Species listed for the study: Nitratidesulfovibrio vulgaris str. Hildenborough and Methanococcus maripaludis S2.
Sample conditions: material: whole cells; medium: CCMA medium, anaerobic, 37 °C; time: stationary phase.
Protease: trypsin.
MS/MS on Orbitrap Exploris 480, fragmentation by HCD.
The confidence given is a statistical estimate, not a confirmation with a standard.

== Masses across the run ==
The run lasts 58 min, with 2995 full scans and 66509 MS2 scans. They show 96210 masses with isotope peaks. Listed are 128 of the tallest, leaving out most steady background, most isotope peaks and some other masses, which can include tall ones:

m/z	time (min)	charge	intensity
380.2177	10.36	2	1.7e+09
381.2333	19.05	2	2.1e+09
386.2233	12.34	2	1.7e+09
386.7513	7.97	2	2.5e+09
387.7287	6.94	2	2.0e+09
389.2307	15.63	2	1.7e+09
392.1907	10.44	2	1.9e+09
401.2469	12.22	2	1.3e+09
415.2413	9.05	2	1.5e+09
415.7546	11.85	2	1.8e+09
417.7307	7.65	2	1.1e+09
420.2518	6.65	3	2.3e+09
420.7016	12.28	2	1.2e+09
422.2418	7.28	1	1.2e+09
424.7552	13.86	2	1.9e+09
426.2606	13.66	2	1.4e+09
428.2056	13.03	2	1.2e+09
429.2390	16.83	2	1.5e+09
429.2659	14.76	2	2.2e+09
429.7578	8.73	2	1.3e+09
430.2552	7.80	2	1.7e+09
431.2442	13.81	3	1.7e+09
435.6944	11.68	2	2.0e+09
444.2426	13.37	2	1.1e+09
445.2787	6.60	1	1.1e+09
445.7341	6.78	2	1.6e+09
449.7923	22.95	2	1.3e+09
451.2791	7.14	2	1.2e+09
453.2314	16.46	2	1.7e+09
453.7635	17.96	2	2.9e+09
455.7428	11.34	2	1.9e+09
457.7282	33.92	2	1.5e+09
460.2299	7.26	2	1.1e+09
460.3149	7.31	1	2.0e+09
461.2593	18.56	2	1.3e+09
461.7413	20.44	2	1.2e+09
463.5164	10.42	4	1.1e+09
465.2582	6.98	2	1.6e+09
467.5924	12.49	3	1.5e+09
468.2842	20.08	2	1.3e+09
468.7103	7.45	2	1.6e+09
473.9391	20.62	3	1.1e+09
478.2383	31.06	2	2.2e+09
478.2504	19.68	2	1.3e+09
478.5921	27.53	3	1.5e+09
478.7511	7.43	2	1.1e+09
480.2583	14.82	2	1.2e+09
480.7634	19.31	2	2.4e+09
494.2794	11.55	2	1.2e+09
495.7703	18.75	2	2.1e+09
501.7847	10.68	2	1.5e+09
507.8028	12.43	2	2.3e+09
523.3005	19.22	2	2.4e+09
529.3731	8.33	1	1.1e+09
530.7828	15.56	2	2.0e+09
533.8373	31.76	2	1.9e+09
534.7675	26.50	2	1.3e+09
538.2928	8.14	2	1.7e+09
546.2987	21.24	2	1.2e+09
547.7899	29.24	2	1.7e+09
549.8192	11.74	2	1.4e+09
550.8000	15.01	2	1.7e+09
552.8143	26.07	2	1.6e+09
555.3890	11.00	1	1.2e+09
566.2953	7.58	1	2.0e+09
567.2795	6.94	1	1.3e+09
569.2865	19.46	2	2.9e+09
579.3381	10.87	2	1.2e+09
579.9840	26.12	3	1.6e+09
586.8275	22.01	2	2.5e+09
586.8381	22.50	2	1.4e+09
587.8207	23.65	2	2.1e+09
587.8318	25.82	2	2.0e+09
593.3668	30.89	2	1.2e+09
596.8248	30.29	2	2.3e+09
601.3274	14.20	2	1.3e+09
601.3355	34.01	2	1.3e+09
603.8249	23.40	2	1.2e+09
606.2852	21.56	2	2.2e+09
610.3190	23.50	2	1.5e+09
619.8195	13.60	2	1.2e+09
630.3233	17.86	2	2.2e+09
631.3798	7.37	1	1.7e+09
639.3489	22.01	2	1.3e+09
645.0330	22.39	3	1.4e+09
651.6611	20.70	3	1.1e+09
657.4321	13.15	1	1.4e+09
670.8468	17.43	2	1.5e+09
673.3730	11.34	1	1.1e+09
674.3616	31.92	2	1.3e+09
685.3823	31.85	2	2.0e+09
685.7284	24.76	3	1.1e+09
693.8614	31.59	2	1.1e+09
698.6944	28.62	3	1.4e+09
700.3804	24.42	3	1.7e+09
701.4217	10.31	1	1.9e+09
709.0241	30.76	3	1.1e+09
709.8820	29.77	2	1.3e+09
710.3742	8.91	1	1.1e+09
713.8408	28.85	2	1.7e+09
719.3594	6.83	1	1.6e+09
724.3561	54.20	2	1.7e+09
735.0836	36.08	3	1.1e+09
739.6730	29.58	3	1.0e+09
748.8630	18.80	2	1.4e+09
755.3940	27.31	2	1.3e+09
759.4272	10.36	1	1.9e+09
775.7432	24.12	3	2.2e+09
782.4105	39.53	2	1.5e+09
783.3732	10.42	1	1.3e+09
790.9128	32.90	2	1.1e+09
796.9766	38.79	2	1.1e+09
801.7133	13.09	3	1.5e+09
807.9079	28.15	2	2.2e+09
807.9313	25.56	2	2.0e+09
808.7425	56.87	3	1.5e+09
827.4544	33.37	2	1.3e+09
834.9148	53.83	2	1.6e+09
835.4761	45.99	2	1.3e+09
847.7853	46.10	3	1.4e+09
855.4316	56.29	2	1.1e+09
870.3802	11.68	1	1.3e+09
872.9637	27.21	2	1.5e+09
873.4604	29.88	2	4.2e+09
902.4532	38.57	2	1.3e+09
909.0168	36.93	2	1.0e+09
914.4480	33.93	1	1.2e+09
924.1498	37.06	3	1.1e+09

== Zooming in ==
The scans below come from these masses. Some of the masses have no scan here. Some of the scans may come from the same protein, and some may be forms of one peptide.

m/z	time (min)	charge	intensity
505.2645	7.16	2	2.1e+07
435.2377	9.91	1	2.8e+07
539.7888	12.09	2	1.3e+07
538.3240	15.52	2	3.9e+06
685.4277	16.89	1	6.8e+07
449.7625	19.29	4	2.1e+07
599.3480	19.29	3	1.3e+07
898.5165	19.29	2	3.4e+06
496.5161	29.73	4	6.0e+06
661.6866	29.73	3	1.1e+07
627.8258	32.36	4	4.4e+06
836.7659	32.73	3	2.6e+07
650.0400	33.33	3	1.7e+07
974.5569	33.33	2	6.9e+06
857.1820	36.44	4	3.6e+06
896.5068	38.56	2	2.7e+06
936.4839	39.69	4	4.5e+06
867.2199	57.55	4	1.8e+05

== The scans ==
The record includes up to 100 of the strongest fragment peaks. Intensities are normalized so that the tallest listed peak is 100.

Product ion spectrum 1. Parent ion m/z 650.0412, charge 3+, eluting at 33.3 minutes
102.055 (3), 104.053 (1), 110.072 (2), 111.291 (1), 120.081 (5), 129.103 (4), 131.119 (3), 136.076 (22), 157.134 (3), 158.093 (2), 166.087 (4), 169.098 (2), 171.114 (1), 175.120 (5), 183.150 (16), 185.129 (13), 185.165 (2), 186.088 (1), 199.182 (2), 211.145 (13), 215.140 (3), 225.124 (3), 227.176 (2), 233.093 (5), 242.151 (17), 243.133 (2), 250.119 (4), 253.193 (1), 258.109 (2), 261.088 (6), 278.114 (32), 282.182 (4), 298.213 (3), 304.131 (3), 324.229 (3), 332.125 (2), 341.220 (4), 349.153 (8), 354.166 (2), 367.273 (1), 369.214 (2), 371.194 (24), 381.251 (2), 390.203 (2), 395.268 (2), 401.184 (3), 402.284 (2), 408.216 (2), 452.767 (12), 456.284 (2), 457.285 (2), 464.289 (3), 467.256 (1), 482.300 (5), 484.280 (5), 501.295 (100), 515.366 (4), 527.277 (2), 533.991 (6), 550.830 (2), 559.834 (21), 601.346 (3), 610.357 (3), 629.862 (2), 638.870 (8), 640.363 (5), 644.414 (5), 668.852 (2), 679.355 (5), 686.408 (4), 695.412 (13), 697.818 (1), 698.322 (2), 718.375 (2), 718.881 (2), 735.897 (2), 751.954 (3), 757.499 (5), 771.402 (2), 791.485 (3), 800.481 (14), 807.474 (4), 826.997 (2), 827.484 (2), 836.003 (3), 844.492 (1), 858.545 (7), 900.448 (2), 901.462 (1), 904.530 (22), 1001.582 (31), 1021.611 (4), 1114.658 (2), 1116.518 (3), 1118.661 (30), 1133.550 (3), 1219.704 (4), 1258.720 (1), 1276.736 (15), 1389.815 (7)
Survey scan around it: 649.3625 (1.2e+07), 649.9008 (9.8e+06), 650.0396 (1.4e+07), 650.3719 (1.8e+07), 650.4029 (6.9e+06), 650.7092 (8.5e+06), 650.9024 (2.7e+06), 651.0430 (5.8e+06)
Ions assigned:
- y1, 175.120
- y3, 402.284
- y4, 515.366
- y5, 644.414
- y6, 757.499
- y7, 858.545
- y8, 1021.611
- y9, 1118.661
- y9^2, 559.834
- y10, 1219.704
- y10^2, 610.357
- y11, 1276.736
- y11^2, 638.870
- y12, 1389.815
- y12^2, 695.412
- y13^2, 751.954
- y14^2, 800.481
- y14^3, 533.991
- y15^2, 836.003
- b2, 278.114
- b3, 349.153
- y1-17, 158.093
- y9-18^2, 550.830
- y10-18^2, 601.346
- y11-18, 1258.720
- y11-18^2, 629.862
- y12-18^2, 686.408
- y14-18^2, 791.485
- y15-18^2, 826.997
- y15-17^2, 827.484
- b2-17, 261.088
- b3-17, 332.125
- a2, 250.119
- internal-API, 282.182
- internal-PII, 324.229
- internal-IGTP, 369.214
- internal-PIIG, 381.251
- internal-PIIGT, 482.300
- immonium E, 102.055
- immonium Y, 136.076
Proposed peptide: YNAPIIGTPYTLELVKR
ID confidence: 0.99
Further peaks fit a co-eluting peptide: IALPPGYTLVVR/2 at m/z 649.90, with b2 185.129, b3 298.213, b4 395.268, y7 807.474, y8 904.530, y9 1001.582

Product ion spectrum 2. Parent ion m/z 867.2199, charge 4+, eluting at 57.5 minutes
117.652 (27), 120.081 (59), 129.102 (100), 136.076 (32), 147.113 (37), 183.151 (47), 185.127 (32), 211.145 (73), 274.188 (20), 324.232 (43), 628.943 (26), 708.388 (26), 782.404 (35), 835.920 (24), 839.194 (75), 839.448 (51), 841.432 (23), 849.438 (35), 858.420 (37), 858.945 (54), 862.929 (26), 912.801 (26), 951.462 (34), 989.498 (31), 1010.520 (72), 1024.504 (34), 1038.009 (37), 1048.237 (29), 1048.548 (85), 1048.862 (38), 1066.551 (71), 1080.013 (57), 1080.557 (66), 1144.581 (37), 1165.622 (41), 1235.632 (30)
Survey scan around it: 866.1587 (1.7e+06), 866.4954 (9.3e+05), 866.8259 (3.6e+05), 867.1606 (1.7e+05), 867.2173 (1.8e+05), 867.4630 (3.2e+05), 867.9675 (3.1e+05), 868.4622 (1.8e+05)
Ions assigned: nothing assigned
Proposed peptide: not identified

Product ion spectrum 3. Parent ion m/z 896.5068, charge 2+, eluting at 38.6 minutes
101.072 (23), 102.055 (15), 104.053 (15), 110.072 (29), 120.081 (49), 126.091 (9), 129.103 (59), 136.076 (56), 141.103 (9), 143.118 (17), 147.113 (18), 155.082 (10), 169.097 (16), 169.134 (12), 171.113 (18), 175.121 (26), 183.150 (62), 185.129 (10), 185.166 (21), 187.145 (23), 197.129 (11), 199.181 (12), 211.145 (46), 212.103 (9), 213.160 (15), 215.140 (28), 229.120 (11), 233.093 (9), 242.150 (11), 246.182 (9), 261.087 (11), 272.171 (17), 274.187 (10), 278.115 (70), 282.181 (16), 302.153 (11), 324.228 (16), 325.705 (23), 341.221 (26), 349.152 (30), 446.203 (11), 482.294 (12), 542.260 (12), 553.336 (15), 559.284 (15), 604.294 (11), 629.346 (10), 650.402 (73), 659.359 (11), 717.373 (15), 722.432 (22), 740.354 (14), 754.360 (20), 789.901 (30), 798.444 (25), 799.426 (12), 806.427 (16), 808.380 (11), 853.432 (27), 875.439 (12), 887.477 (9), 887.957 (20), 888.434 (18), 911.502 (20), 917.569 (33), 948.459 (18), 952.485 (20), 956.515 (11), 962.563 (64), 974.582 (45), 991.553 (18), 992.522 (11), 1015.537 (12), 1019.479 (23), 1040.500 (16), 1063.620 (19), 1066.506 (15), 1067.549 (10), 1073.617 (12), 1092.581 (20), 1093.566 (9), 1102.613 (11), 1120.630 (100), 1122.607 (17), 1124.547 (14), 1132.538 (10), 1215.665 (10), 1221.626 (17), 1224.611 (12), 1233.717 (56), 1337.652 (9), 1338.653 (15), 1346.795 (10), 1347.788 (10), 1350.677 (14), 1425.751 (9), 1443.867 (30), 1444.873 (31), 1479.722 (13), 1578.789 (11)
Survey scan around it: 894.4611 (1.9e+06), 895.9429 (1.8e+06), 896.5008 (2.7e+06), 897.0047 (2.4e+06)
Against scan 1, this peptide measures about 156.10 Da lighter. Shared peaks include scan 1's b2 and b3. Shifted by that mass: scan 1's y3 to 246.182 (y2 here), y9 to 962.563 (y8 here), y10 to 1063.620 (y9 here), y11 to 1120.630 (y10 here), y12 to 1233.717 (y11 here).
Ions assigned:
- y1, 147.113
- y2, 246.182
- y8, 962.563
- y9, 1063.620
- y10, 1120.630
- y11, 1233.717
- y12, 1346.795
- y13, 1443.867
- y13^2, 722.432
- b2, 278.115
- b3, 349.152
- b4, 446.203
- b5, 559.284
- y1-18, 129.103
- y10-18, 1102.613
- b2-17, 261.087
- b5-17, 542.260
- internal-API, 282.181
- internal-PII, 324.228
- immonium E, 102.055
- immonium Y, 136.076
- y12 isotope, 1347.788
- y13 isotope, 1444.873
Proposed peptide: YNAPIIGTPYTLELVK
ID confidence: 0.99

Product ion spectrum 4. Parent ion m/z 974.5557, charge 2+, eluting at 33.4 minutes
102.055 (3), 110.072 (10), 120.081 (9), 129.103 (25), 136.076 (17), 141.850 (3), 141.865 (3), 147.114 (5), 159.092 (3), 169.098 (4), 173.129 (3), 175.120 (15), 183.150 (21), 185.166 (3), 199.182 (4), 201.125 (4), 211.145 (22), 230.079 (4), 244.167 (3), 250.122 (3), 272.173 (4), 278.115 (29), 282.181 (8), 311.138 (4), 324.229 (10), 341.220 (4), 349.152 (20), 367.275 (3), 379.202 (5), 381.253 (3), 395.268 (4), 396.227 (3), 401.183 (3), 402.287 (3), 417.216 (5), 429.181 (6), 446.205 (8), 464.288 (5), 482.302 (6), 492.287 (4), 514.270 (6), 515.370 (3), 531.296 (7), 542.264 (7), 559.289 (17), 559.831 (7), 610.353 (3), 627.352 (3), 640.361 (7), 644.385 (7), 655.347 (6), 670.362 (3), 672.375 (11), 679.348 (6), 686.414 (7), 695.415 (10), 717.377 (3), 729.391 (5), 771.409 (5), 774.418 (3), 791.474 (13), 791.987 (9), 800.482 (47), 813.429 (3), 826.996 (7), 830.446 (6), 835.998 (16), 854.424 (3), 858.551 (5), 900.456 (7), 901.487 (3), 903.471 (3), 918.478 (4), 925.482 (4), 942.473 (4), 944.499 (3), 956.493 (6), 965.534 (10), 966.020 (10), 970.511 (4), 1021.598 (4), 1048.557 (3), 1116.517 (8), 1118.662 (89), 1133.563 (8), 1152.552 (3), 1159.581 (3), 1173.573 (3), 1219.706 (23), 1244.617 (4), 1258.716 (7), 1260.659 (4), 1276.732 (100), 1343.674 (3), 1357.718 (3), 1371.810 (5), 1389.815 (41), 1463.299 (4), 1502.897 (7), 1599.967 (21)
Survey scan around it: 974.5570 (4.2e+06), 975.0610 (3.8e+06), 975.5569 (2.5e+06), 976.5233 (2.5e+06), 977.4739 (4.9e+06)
The same neutral mass as scan 1, at another charge and at about the same time. Shared peaks include scan 1's y9^2, y10, y10^2, y11, y12, y12^2, y14^2 and y15^2.
Ions assigned:
- y1, 175.120
- y3, 402.287
- y4, 515.370
- y7, 858.551
- y8, 1021.598
- y9, 1118.662
- y9^2, 559.831
- y10, 1219.706
- y10^2, 610.353
- y11, 1276.732
- y12, 1389.815
- y12^2, 695.415
- y13, 1502.897
- y14, 1599.967
- y14^2, 800.482
- y15^2, 835.998
- b2, 278.115
- b3, 349.152
- b4, 446.205
- b5, 559.289
- b6, 672.375
- b7, 729.391
- b8, 830.446
- y11-18, 1258.716
- y12-18, 1371.810
- y12-18^2, 686.414
- y14-18^2, 791.474
- y15-18^2, 826.996
- b4-17, 429.181
- b5-17, 542.264
- b6-17, 655.347
- b8-17, 813.429
- a2, 250.122
- a5, 531.296
- parent-18^2, 965.534
- internal-AP, 169.098
- internal-PI-28, 183.150
- internal-PI, 211.145
- internal-API, 282.181
- internal-PII, 324.229
- internal-PIIG, 381.253
- internal-APII, 395.268
- internal-NAPI, 396.227
- internal-PIIGT, 482.302
- immonium E, 102.055
- immonium Y, 136.076
Proposed peptide: YNAPIIGTPYTLELVKR
ID confidence: 0.99

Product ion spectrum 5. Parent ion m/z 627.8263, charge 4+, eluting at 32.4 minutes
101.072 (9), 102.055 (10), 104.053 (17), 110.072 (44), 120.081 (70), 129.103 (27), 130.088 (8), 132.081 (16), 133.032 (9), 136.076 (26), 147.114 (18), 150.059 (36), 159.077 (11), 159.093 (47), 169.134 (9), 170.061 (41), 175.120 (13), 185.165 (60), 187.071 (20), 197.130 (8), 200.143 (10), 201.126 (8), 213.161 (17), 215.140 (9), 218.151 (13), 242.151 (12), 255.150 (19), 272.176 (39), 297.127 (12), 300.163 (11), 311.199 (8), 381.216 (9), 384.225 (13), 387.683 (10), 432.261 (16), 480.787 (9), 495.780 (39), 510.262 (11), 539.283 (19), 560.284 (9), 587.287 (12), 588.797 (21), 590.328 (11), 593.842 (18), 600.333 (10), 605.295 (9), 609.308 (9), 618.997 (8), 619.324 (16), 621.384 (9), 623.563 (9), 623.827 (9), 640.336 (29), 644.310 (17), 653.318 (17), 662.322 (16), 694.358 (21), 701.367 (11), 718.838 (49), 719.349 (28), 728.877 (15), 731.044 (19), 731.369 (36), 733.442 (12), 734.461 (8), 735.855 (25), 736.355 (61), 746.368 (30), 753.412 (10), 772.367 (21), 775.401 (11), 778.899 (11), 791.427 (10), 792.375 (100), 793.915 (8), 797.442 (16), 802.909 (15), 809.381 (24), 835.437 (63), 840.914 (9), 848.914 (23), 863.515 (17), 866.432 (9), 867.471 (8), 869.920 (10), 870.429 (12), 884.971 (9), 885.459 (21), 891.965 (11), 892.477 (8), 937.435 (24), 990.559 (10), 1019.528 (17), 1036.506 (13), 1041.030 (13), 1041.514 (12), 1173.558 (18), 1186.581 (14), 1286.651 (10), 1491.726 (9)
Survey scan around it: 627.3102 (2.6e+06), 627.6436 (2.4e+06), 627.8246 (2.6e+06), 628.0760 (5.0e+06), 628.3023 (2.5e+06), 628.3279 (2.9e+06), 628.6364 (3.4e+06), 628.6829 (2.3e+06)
Ions assigned:
- y1, 147.114
- y2, 218.151
- y3, 381.216
- y5, 539.283
- y6, 640.336
- y7, 753.412
- y8, 867.471
- y11, 1186.581
- y12^2, 662.322
- y14, 1491.726
- y14^2, 746.368
- y15^2, 802.909
- y17^3, 618.997
- y19^2, 1041.030
- y19^3, 694.358
- y1-18, 129.103
- y1-17, 130.088
- y2-17, 201.126
- y12-18^2, 653.318
- y15-18^2, 793.915
- b6-17^2, 387.683
- b15-17^2, 869.920
- a2, 272.176
- parent-17^4, 623.563
- internal-PEHLI, 590.328
- immonium Q, 101.072
- immonium E, 102.055
- immonium H, 110.072
- immonium F, 120.081
- immonium Y, 136.076
- immonium W, 159.093
- b15-17^2 isotope, 870.429
Proposed peptide: WLQPEHLIPAHGDFNLTSAYAK
ID confidence: 0.99

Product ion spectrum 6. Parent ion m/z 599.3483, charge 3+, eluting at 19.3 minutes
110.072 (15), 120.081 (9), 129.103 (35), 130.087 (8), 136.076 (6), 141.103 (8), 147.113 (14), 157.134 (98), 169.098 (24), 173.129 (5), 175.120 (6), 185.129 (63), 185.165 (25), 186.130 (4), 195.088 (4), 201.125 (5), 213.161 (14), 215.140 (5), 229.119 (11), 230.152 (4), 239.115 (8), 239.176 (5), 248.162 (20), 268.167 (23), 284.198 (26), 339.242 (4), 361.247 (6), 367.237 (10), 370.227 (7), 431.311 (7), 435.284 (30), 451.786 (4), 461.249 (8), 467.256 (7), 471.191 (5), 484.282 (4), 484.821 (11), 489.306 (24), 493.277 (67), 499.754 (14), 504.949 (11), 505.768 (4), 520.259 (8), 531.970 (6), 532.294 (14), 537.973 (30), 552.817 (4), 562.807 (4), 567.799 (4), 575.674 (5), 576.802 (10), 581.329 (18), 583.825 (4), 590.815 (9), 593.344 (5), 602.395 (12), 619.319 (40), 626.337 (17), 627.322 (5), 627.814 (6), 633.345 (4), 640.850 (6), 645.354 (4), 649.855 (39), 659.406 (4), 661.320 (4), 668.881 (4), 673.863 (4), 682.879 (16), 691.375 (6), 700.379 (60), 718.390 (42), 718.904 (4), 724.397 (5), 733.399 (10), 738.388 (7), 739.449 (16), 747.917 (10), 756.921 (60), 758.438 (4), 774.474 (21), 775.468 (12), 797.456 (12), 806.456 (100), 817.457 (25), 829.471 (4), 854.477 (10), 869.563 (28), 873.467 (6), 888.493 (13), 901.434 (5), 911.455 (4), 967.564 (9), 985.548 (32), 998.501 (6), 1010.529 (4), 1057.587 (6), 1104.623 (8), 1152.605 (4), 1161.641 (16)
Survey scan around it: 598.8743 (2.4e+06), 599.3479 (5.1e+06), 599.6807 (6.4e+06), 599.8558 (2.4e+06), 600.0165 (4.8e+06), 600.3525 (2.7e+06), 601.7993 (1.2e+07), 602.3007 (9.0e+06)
Ions assigned:
- y1, 147.113
- y2, 248.162
- y3, 361.247
- y5, 489.306
- y6, 602.395
- y7, 739.449
- y7^2, 370.227
- y8, 854.477
- y9, 967.564
- y9^2, 484.282
- y10, 1104.623
- y10^2, 552.817
- y11, 1161.641
- y11^2, 581.329
- y12^2, 649.855
- y13^2, 700.379
- y14^2, 756.921
- y14^3, 504.949
- y15^2, 806.456
- y15^3, 537.973
- b2, 185.129
- b3, 284.198
- b8, 829.471
- b10, 1057.587
- b13^2, 682.879
- b14^2, 718.390
- y1-18, 129.103
- y1-17, 130.087
- y2-18, 230.152
- y12-18^2, 640.850
- y13-18^2, 691.375
- y14-18^2, 747.917
- y15-18^2, 797.456
- a2, 157.134
- parent-18^3, 593.344
- internal-IV-28, 185.165
- internal-HG, 195.088
- internal-LD-28, 201.125
- internal-IV, 213.161
- internal-LT, 215.140
- internal-LD, 229.119
- internal-TH, 239.115
- immonium H, 110.072
Proposed peptide: AIVLTHGHLDHIGAITK
ID confidence: 0.99

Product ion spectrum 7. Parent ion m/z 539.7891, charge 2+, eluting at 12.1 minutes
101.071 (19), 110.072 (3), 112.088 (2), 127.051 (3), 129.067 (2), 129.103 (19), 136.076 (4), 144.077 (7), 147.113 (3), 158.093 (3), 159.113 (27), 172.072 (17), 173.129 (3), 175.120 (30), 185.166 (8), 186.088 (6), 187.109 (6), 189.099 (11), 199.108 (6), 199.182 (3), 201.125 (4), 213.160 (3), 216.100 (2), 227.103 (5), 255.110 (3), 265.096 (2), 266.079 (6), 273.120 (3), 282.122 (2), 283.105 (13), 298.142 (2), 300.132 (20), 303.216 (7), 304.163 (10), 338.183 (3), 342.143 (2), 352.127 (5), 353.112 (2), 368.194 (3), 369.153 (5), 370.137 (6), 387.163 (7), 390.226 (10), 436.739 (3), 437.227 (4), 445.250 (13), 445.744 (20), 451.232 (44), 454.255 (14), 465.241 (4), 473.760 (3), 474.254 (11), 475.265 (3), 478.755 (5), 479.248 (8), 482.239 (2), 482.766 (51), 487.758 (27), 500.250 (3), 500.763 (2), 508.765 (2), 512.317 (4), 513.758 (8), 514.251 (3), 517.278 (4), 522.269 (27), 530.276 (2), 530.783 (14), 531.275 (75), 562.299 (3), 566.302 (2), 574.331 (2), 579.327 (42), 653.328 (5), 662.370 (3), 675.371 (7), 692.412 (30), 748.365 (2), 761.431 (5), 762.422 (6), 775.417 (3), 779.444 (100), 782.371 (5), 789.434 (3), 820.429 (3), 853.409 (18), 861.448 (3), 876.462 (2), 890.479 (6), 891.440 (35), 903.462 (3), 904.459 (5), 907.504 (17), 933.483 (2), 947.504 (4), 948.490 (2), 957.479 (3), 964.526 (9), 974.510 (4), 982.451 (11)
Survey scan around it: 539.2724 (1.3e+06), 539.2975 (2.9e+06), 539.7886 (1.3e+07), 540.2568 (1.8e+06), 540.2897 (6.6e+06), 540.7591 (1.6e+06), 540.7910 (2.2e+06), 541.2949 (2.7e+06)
Ions assigned:
- y1, 175.120
- y2, 304.163
- y3, 451.232
- y4, 579.327
- y5, 692.412
- y6, 779.444
- y6^2, 390.226
- y7, 907.504
- y7^2, 454.255
- y8, 964.526
- y8^2, 482.766
- b2, 172.072
- b3, 300.132
- b4, 387.163
- b5, 500.250
- b7, 775.417
- b8, 904.459
- y1-17, 158.093
- y4-17, 562.299
- y6-18, 761.431
- y6-17, 762.422
- y7-17, 890.479
- y7-18^2, 445.250
- y7-17^2, 445.744
- y8-17, 947.504
- y8-18^2, 473.760
- y8-17^2, 474.254
- b3-18, 282.122
- b3-17, 283.105
- b4-18, 369.153
- b4-17, 370.137
- b5-18, 482.239
- a2, 144.077
- a8, 876.462
- parent-18^2, 530.783
- parent-17^2, 531.275
- internal-SL-28, 173.129
- internal-GQ, 186.088
- internal-SL, 201.125
- internal-QS, 216.100
- internal-GQS-18, 255.110
- internal-GQS, 273.120
- immonium Q, 101.071
- immonium R-17, 112.088
Proposed peptide: NGQSLKFER
ID confidence: 0.99

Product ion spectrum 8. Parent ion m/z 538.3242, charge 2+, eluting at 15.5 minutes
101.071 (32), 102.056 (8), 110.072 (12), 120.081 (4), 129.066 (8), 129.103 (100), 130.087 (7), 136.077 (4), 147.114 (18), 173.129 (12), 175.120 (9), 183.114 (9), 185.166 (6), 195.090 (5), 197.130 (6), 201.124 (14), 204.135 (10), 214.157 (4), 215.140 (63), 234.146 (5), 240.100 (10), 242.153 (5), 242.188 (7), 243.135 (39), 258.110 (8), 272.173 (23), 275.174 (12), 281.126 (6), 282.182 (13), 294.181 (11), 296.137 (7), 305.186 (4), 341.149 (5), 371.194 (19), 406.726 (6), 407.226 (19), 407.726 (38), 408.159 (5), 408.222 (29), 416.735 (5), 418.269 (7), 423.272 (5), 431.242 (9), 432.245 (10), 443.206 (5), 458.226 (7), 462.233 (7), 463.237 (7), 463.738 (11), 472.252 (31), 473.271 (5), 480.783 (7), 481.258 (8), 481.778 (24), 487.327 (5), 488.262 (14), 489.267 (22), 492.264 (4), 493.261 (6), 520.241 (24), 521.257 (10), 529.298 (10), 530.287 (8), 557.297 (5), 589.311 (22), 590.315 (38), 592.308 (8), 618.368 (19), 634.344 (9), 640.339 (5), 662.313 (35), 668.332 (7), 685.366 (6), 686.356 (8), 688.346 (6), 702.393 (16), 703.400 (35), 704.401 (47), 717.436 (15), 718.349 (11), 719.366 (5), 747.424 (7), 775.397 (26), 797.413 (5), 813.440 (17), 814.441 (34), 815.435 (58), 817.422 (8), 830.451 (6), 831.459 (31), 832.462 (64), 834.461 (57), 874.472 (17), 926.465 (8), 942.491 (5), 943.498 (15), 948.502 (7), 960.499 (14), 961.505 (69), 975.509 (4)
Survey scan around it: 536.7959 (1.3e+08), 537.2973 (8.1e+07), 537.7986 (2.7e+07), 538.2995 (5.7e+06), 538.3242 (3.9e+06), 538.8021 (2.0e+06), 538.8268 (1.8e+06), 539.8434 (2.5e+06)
Ions assigned:
- y1, 147.114
- y2, 234.146
- y3, 305.186
- y4, 418.269
- y6, 634.344
- y7, 747.424
- y8, 834.461
- y9^2, 481.778
- b2, 242.188
- y1-18, 129.103
- y1-17, 130.087
- y9-17^2, 473.271
Proposed peptide: IKSITDIASK
ID confidence: 0.90
Further peaks fit a co-eluting peptide: IEQLTGHFK/2 at m/z 536.80, with b2 243.135, y2 294.181, b3 371.194, y3 431.242, y4 488.262, y5 589.311, y6 702.393, y7 830.451

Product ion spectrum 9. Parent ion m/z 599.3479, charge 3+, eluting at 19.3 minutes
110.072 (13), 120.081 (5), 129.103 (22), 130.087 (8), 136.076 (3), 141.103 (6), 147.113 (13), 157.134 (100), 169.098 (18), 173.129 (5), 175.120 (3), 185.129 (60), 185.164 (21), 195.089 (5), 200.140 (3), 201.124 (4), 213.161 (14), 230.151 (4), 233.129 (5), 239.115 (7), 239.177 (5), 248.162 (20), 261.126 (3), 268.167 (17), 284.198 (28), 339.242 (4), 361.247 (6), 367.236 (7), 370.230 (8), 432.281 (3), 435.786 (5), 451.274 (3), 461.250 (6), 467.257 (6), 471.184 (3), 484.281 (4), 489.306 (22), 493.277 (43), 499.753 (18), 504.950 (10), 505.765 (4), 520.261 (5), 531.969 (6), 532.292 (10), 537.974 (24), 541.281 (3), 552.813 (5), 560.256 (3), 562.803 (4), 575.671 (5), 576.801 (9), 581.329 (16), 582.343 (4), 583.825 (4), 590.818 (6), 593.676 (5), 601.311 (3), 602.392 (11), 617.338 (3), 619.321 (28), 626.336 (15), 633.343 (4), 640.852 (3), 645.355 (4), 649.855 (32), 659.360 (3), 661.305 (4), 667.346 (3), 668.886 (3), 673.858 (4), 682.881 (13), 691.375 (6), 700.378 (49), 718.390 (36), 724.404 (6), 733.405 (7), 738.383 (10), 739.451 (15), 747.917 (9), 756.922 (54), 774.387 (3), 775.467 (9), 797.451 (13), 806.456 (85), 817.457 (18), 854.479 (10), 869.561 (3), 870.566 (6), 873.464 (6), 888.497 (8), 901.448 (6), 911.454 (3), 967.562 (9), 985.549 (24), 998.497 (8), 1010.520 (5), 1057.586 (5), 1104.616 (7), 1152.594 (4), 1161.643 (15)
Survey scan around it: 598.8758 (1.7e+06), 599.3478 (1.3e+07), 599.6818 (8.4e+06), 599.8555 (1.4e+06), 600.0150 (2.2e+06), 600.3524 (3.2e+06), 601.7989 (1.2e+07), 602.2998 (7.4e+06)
The same precursor as scan 6 and at about the same time. Recurring here: scan 6's y11, y11^2, y12^2, y13^2, y14^2, y14^3, y15^2 and y15^3.
Ions assigned:
- y1, 147.113
- y2, 248.162
- y3, 361.247
- y4, 432.281
- y5, 489.306
- y6, 602.392
- y7, 739.451
- y7^2, 370.230
- y8, 854.479
- y9, 967.562
- y9^2, 484.281
- y10, 1104.616
- y10^2, 552.813
- y11, 1161.643
- y11^2, 581.329
- y12^2, 649.855
- y13^2, 700.378
- y14^2, 756.922
- y14^3, 504.950
- y15^2, 806.456
- y15^3, 537.974
- y16^3, 575.671
- b2, 185.129
- b3, 284.198
- b10, 1057.586
- b13^2, 682.881
- b14^2, 718.390
- y1-18, 129.103
- y1-17, 130.087
- y2-18, 230.151
- y12-18^2, 640.852
- y13-18^2, 691.375
- y14-18^2, 747.917
- y15-18^2, 797.451
- a2, 157.134
- parent-17^3, 593.676
- internal-IV-28, 185.164
- internal-HG, 195.089
- internal-IV, 213.161
- internal-TH, 239.115
- immonium H, 110.072
Proposed peptide: AIVLTHGHLDHIGAITK
ID confidence: 0.99
Further peaks fit a co-eluting peptide: VTPYAAYASAGK/2 at m/z 599.81, with b2 201.124, y7 667.346, y8 738.383, y9 901.448, y10 998.497

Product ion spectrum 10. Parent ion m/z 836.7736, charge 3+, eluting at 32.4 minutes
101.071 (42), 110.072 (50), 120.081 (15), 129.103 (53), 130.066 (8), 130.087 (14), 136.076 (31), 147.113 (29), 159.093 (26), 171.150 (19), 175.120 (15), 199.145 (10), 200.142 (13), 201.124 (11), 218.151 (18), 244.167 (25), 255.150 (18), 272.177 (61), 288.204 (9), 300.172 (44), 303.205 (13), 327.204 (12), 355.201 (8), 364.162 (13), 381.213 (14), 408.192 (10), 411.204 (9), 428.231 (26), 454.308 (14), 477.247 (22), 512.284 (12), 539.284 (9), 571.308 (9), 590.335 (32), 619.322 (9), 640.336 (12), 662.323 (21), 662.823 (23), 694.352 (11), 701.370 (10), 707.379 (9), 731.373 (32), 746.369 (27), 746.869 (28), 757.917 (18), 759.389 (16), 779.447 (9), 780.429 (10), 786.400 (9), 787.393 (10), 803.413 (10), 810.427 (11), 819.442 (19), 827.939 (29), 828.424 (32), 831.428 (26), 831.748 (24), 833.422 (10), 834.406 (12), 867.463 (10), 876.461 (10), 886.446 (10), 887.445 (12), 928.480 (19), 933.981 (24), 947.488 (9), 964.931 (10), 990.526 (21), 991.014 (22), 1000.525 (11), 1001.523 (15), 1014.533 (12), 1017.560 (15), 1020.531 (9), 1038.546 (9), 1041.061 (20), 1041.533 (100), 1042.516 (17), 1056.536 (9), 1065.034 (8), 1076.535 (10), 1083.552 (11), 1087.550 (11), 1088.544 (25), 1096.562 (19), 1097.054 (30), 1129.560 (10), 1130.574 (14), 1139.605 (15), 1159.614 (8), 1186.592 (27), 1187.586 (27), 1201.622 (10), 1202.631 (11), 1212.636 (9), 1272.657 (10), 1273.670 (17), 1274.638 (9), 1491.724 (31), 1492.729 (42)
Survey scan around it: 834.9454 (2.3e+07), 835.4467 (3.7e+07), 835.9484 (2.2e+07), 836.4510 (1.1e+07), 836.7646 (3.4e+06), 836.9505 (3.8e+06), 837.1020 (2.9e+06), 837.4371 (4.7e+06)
The same neutral mass as scan 5, in a different charge state and at about the same time. The peaks in common include scan 5's y5, y6, y8, y11, y12^2, y14, y14^2 and y19^3.
Ions assigned:
- y1, 147.113
- y2, 218.151
- y3, 381.213
- y5, 539.284
- y6, 640.336
- y8, 867.463
- y9, 1014.533
- y10, 1129.560
- y11, 1186.592
- y12^2, 662.323
- y14, 1491.724
- y14^2, 746.369
- y19^3, 694.352
- b2, 300.172
- b3, 428.231
- b8, 1017.560
- y1-18, 129.103
- y1-17, 130.087
- y2-18, 200.142
- y2-17, 201.124
- y20-17^2, 1096.562
- b3-17, 411.204
- b7-17, 887.445
- b8-17, 1000.525
- a2, 272.177
- internal-PEH, 364.162
- internal-PEHL, 477.247
- internal-PEHLI, 590.335
- immonium Q, 101.071
- immonium H, 110.072
- immonium F, 120.081
- immonium Y, 136.076
- immonium W, 159.093
- y12^2 isotope, 662.823
- y14^2 isotope, 746.869
- y11 isotope, 1187.586
- y14 isotope, 1492.729
Proposed peptide: WLQPEHLIPAHGDFNLTSAYAK
ID confidence: 0.90

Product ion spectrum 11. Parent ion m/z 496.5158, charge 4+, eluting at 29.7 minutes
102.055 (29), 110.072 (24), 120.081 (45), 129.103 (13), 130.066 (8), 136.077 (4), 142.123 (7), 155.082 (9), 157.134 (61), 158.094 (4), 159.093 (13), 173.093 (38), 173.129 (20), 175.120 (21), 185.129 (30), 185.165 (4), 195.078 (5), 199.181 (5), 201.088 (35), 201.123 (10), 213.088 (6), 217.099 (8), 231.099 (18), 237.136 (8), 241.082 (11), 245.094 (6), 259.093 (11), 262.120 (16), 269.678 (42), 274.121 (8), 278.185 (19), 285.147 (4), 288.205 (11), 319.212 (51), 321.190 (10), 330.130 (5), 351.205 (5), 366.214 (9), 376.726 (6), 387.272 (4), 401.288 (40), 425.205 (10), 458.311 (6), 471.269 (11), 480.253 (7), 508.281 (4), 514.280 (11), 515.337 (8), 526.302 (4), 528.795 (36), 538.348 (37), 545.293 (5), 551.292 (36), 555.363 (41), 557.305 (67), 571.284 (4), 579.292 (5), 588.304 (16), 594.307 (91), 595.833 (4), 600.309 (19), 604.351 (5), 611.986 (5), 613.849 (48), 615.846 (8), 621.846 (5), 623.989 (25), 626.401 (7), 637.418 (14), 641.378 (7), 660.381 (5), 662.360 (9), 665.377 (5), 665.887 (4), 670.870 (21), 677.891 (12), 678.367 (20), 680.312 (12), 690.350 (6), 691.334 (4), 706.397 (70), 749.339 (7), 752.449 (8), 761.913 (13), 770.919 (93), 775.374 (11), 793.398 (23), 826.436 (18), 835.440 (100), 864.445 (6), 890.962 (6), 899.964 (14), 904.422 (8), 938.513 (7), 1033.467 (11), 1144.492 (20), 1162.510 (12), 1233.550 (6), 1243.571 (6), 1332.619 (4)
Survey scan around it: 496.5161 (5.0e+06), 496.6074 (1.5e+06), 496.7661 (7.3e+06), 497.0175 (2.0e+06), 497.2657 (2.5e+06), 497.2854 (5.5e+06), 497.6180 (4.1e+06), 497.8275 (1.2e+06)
Ions assigned:
- y1, 175.120
- y2, 288.205
- y3, 401.288
- y4, 538.348
- y4^2, 269.678
- y5, 637.418
- y5^2, 319.212
- y6, 752.449
- y6^2, 376.726
- y8, 938.513
- y9^2, 526.302
- y9^3, 351.205
- y10^2, 604.351
- y11^2, 677.891
- y12^2, 706.397
- y12^3, 471.269
- y13^2, 770.919
- y13^3, 514.280
- y14^2, 835.440
- y15^2, 899.964
- y15^3, 600.309
- y16^3, 623.989
- b2, 185.129
- y1-17, 158.094
- y10-17^2, 595.833
- y13-18^2, 761.913
- y14-18^2, 826.436
- y15-18^2, 890.962
- b4-18, 425.205
- a2, 157.134
- internal-AE-28, 173.093
- internal-AE, 201.088
- internal-EE-28, 231.099
- internal-VH, 237.136
- internal-EE-18, 241.082
- internal-EE, 259.093
- internal-AEE, 330.130
- immonium E, 102.055
- immonium H, 110.072
- immonium F, 120.081
Proposed peptide: LAEEEGFRLGEDVHLLR
ID confidence: 0.99
Further peaks fit a co-eluting peptide: LGHDVGVWAPAVLR/3 at m/z 497.29, with y3 387.272, y4 458.311, y5 555.363, b6 579.292, y6 626.401, b8 864.445

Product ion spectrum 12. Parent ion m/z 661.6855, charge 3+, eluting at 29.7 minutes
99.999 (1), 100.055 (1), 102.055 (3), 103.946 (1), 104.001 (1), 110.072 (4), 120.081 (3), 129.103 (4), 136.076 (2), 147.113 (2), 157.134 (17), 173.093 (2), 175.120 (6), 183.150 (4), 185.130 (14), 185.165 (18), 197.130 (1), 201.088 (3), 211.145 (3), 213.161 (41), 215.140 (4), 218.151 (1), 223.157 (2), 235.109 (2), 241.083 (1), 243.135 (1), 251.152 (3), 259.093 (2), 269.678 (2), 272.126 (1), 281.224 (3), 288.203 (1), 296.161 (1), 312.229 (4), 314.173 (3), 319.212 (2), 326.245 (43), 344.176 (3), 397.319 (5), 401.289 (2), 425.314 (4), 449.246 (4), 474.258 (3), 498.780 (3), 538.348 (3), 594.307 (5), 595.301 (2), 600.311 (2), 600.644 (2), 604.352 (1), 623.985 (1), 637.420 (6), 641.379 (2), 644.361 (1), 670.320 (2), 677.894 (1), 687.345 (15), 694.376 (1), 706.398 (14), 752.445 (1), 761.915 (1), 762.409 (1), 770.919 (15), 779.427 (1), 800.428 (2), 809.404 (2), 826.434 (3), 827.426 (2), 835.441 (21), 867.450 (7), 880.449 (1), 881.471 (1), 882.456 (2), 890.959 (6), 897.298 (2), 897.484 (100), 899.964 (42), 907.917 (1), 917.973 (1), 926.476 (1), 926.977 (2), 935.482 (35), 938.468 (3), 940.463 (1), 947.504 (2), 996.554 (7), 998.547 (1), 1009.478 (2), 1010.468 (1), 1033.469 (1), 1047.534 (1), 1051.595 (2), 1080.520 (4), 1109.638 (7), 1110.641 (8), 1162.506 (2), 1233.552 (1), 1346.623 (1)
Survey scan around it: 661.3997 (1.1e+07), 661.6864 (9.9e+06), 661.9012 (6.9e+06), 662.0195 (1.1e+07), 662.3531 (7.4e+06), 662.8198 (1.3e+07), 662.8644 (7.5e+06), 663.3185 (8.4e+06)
The same neutral mass as scan 11, in a different charge state and at about the same time. Recurring here: that scan's y5^2, y6, y10^2, y12^2, y13^2, y14^2, y15^2 and y15^3.
Ions assigned:
- y1, 175.120
- y2, 288.203
- y3, 401.289
- y4, 538.348
- y4^2, 269.678
- y5, 637.420
- y5^2, 319.212
- y6, 752.445
- y9, 1051.595
- y10^2, 604.352
- y12^2, 706.398
- y13^2, 770.919
- y14^2, 835.441
- y15^2, 899.964
- y15^3, 600.311
- y16^2, 935.482
- b2, 185.130
- b3, 314.173
- b12, 1346.623
- y13-18^2, 761.915
- y13-17^2, 762.409
- y14-18^2, 826.434
- y15-18^2, 890.959
- y16-18^2, 926.476
- y16-17^2, 926.977
- b3-18, 296.161
- a2, 157.134
- immonium E, 102.055
- immonium H, 110.072
- immonium F, 120.081
- y15^3 isotope, 600.644
Proposed peptide: LAEEEGFRLGEDVHLLR
ID confidence: 0.99
Further peaks fit a co-eluting peptide: IVLVPIPNETAR/2 at m/z 661.40, with b2 213.161, b3 326.245, b4 425.314, y6 687.345, y7 800.428, y8 897.484, y9 996.554, y10 1109.638

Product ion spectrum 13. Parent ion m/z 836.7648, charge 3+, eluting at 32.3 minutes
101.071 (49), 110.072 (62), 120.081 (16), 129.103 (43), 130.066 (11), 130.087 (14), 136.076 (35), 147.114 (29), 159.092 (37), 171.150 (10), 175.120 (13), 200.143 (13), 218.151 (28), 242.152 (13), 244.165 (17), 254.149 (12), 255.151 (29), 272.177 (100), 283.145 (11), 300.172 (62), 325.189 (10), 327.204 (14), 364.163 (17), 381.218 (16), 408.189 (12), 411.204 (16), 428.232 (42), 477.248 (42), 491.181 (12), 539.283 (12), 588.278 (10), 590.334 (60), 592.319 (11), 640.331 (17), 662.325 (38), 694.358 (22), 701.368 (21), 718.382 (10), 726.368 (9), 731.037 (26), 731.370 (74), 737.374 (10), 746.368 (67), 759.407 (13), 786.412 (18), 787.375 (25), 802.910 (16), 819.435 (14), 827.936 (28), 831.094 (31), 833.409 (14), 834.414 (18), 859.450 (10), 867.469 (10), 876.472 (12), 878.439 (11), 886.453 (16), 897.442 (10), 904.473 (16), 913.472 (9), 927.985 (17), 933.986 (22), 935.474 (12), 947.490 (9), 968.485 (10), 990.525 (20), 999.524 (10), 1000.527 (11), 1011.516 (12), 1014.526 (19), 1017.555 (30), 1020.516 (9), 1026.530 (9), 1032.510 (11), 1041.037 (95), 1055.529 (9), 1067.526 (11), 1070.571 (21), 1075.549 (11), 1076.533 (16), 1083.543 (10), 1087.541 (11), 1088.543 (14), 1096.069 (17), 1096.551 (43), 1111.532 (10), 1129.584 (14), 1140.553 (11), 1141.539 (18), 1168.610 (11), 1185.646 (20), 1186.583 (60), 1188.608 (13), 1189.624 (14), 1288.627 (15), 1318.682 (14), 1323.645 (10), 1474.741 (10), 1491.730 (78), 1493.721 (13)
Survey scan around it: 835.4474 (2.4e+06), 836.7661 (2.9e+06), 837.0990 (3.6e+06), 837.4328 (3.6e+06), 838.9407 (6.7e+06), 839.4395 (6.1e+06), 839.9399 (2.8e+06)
The same neutral mass as scan 5, in a different charge state and at about the same time. Recurring here: that scan's y8, y11, y12^2, y14, y14^2, y15^2, y19^2 and y19^3.
Ions assigned:
- y1, 147.114
- y2, 218.151
- y3, 381.218
- y5, 539.283
- y6, 640.331
- y8, 867.469
- y9, 1014.526
- y11, 1186.583
- y12, 1323.645
- y12^2, 662.325
- y14, 1491.730
- y14^2, 746.368
- y15^2, 802.910
- y16^2, 859.450
- y17^2, 927.985
- y19^2, 1041.037
- y19^3, 694.358
- b2, 300.172
- b3, 428.232
- b7, 904.473
- b8, 1017.555
- b10, 1185.646
- b15^2, 878.439
- y1-18, 129.103
- y1-17, 130.087
- y19-17^2, 1032.510
- y20-18^2, 1096.069
- y20-17^2, 1096.551
- b3-17, 411.204
- b7-18, 886.453
- b8-17, 1000.527
- b10-17, 1168.610
- b18-17^2, 1020.516
- b19-18^2, 1055.529
- a2, 272.177
- a7, 876.472
- parent-17^3, 831.094
- internal-LQ, 242.152
- internal-PEH, 364.163
- internal-PEHL, 477.248
- internal-PEHLI, 590.334
- immonium Q, 101.071
- immonium H, 110.072
- immonium F, 120.081
- immonium Y, 136.076
- immonium W, 159.092
Proposed peptide: WLQPEHLIPAHGDFNLTSAYAK
ID confidence: 0.99

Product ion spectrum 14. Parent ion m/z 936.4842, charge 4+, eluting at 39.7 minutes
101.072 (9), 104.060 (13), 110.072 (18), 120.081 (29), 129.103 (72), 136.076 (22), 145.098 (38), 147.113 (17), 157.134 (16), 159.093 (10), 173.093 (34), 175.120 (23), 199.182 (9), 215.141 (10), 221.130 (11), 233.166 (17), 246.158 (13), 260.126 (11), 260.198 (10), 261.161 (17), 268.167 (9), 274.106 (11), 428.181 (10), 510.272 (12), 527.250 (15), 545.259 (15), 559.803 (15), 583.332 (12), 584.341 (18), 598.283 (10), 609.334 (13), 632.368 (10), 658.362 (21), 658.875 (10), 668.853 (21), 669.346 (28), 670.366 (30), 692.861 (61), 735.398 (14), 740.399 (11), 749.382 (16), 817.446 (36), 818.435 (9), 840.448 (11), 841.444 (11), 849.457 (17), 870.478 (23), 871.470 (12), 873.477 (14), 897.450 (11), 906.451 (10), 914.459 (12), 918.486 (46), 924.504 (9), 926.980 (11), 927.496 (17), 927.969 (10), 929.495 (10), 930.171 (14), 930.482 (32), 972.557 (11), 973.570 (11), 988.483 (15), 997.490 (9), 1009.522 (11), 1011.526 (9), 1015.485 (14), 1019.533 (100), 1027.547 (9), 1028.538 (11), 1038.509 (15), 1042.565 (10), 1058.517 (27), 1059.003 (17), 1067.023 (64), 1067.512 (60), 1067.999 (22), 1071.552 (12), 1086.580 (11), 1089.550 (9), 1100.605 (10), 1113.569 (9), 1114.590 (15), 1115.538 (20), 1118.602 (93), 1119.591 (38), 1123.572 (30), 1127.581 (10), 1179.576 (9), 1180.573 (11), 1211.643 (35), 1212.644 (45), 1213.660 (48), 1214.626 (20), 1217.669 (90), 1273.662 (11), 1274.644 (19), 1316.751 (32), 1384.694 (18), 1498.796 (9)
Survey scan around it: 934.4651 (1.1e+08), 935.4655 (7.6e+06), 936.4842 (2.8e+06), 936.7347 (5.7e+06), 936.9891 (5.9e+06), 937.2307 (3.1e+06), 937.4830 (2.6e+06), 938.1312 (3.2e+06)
Ions assigned:
- y1, 175.120
- y2, 246.158
- y5, 583.332
- y6, 670.366
- y7, 817.446
- y8, 918.486
- y9, 1019.533
- y9^2, 510.272
- y10, 1118.602
- y10^2, 559.803
- y11, 1217.669
- y11^2, 609.334
- y12, 1316.751
- y12^2, 658.875
- y17^2, 930.482
- y19^2, 1038.509
- y20^2, 1067.023
- y21^2, 1123.572
- y21^3, 749.382
- y35^3, 1214.626
- b2, 173.093
- b3, 260.126
- b6, 545.259
- b10, 914.459
- b11, 1027.547
- b14^2, 692.861
- y10-18, 1100.605
- y20-17^2, 1058.517
- b5-18, 428.181
- b6-18, 527.250
- b7-18, 598.283
- b15-18^2, 740.399
- a2, 145.098
- internal-SEG, 274.106
- immonium H, 110.072
- immonium F, 120.081
Proposed peptide: TASEGVAANLLKNDLLGTDNEDNAVVVTTFSSHIAR
ID confidence: 0.99

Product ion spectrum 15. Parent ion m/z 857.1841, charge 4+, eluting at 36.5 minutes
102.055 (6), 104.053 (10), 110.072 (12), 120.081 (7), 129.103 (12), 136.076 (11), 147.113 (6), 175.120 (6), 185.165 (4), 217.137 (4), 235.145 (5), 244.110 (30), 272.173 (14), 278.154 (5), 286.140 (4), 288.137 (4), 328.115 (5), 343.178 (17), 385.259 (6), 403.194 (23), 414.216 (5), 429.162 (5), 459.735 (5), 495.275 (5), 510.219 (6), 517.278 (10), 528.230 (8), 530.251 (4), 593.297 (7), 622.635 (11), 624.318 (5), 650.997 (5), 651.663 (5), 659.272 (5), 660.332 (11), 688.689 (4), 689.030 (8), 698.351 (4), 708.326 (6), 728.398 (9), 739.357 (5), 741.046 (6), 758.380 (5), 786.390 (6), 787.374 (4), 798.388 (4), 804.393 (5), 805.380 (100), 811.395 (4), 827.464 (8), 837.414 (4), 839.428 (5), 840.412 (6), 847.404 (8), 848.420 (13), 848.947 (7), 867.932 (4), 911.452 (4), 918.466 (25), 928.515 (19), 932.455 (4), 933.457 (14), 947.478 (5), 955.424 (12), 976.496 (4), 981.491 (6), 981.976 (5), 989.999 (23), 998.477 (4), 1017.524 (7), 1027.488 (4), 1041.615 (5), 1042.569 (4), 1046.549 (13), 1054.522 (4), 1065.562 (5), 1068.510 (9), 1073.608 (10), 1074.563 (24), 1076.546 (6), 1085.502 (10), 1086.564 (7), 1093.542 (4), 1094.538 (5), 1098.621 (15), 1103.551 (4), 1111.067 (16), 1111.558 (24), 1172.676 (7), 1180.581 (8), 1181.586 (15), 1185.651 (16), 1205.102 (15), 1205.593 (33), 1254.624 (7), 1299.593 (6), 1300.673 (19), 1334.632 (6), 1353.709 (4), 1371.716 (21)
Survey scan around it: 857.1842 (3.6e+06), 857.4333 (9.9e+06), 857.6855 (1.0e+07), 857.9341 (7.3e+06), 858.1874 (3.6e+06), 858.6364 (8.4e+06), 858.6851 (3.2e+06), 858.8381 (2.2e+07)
Ions assigned:
- y1, 147.113
- y2, 278.154
- y5, 593.297
- y6, 708.326
- y7, 805.380
- y7^2, 403.194
- y8, 918.466
- y8^2, 459.735
- y9, 1017.524
- y10, 1074.563
- y11, 1205.593
- y12, 1334.632
- b4, 495.275
- b5, 624.318
- b6, 739.357
- b8, 955.424
- b9, 1068.510
- b16^2, 933.457
- b16^3, 622.635
- b17^2, 989.999
- b17^3, 660.332
- b18^2, 1046.549
- b19^2, 1111.067
- b19^3, 741.046
- b21^2, 1205.102
- b22^2, 1254.624
- y1-18, 129.103
- y7-18, 787.374
- b17-17^2, 981.491
- a2, 217.137
- internal-MGV, 288.137
- internal-PDD, 328.115
- internal-PDDT, 429.162
- internal-PDDTV, 528.230
- internal-PDDTVM, 659.272
- immonium E, 102.055
- immonium M, 104.053
- immonium H, 110.072
Proposed peptide: IMIHEDTDISKMHSLNLIEMGVIPDDTVMK
ID confidence: 0.99

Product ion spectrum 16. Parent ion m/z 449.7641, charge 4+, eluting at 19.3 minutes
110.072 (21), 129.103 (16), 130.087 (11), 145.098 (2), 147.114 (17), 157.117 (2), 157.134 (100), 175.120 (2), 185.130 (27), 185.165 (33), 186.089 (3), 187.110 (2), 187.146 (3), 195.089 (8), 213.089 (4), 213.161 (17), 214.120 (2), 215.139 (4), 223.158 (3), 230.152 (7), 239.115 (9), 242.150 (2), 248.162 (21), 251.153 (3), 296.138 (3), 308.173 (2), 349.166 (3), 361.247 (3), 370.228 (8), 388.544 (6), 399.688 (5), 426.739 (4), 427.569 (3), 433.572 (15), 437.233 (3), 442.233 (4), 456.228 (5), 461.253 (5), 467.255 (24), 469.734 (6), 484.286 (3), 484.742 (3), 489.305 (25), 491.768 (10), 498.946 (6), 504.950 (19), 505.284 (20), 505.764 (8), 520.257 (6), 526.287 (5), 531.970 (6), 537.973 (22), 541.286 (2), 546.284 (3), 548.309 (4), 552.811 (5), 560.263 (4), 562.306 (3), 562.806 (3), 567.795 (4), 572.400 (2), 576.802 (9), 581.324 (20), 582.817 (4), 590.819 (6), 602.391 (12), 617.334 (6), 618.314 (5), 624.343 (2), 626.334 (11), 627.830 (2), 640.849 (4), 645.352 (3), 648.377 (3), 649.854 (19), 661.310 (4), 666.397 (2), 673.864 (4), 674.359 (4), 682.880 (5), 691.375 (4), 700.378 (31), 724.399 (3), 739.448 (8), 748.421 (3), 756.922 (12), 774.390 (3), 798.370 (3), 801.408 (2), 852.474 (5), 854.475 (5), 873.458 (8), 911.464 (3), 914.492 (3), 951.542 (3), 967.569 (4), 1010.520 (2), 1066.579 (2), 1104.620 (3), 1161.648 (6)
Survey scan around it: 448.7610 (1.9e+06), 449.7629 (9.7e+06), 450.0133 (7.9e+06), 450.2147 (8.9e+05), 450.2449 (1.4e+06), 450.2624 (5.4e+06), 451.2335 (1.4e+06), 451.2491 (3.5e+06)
Same neutral mass as scan 6, at another charge and at about the same time. The peaks in common include that scan's y10^2, y11, y11^2, y12^2, y13^2, y14^2, y14^3 and y15^3.
Ions assigned:
- y1, 147.114
- y2, 248.162
- y3, 361.247
- y5, 489.305
- y6, 602.391
- y7, 739.448
- y7^2, 370.228
- y8, 854.475
- y9, 967.569
- y9^2, 484.286
- y10, 1104.620
- y10^2, 552.811
- y11, 1161.648
- y11^2, 581.324
- y12^2, 649.854
- y12^3, 433.572
- y13^2, 700.378
- y13^3, 467.255
- y14^2, 756.922
- y14^3, 504.950
- y15^3, 537.973
- b2, 185.130
- b13^2, 682.880
- y1-18, 129.103
- y1-17, 130.087
- y2-18, 230.152
- y12-18^2, 640.849
- y13-18^2, 691.375
- a2, 157.134
- internal-IV-28, 185.165
- internal-LT-28, 187.146
- internal-HG, 195.089
- internal-IV, 213.161
- internal-LT, 215.139
- internal-HL-28, 223.158
- internal-TH, 239.115
- internal-IGA, 242.150
- internal-HL, 251.153
- internal-THG, 296.138
- internal-GHL, 308.173
- immonium H, 110.072
- y14^3 isotope, 505.284
Proposed peptide: AIVLTHGHLDHIGAITK
ID confidence: 0.99

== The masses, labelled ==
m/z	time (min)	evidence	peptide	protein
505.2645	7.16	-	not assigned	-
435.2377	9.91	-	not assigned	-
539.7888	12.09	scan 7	NGQSLKFER	rnj
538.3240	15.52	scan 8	IKSITDIASK	rnj
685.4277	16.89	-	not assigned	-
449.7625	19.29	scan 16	AIVLTHGHLDHIGAITK	rnj
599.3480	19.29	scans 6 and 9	AIVLTHGHLDHIGAITK	rnj
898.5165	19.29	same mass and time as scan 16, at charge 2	AIVLTHGHLDHIGAITK	rnj
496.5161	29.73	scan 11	LAEEEGFRLGEDVHLLR	rnj
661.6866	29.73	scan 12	LAEEEGFRLGEDVHLLR	rnj
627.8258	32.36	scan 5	WLQPEHLIPAHGDFNLTSAYAK	rnj
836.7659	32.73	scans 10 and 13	WLQPEHLIPAHGDFNLTSAYAK	rnj
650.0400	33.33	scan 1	YNAPIIGTPYTLELVKR	rnj
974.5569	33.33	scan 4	YNAPIIGTPYTLELVKR	rnj
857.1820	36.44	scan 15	IMIHEDTDISKMHSLNLIEMGVIPDDTVMK	rnj
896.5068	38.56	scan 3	YNAPIIGTPYTLELVK	rnj
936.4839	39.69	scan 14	TASEGVAANLLKNDLLGTDNEDNAVVVTTFSSHIAR	rnj
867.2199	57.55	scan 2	not assigned	-

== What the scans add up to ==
- Scans 1, 3, 4, 5, 6, 7, 8, 9, 10, 11, 12, 13, 14, 15 and 16: 9 peptides of Ribonuclease J (rnj, Q6M173, Methanococcus maripaludis). These scans cover residues 39-68, 76-92, 97-113, 215-260 and 399-446 of its 448 residues.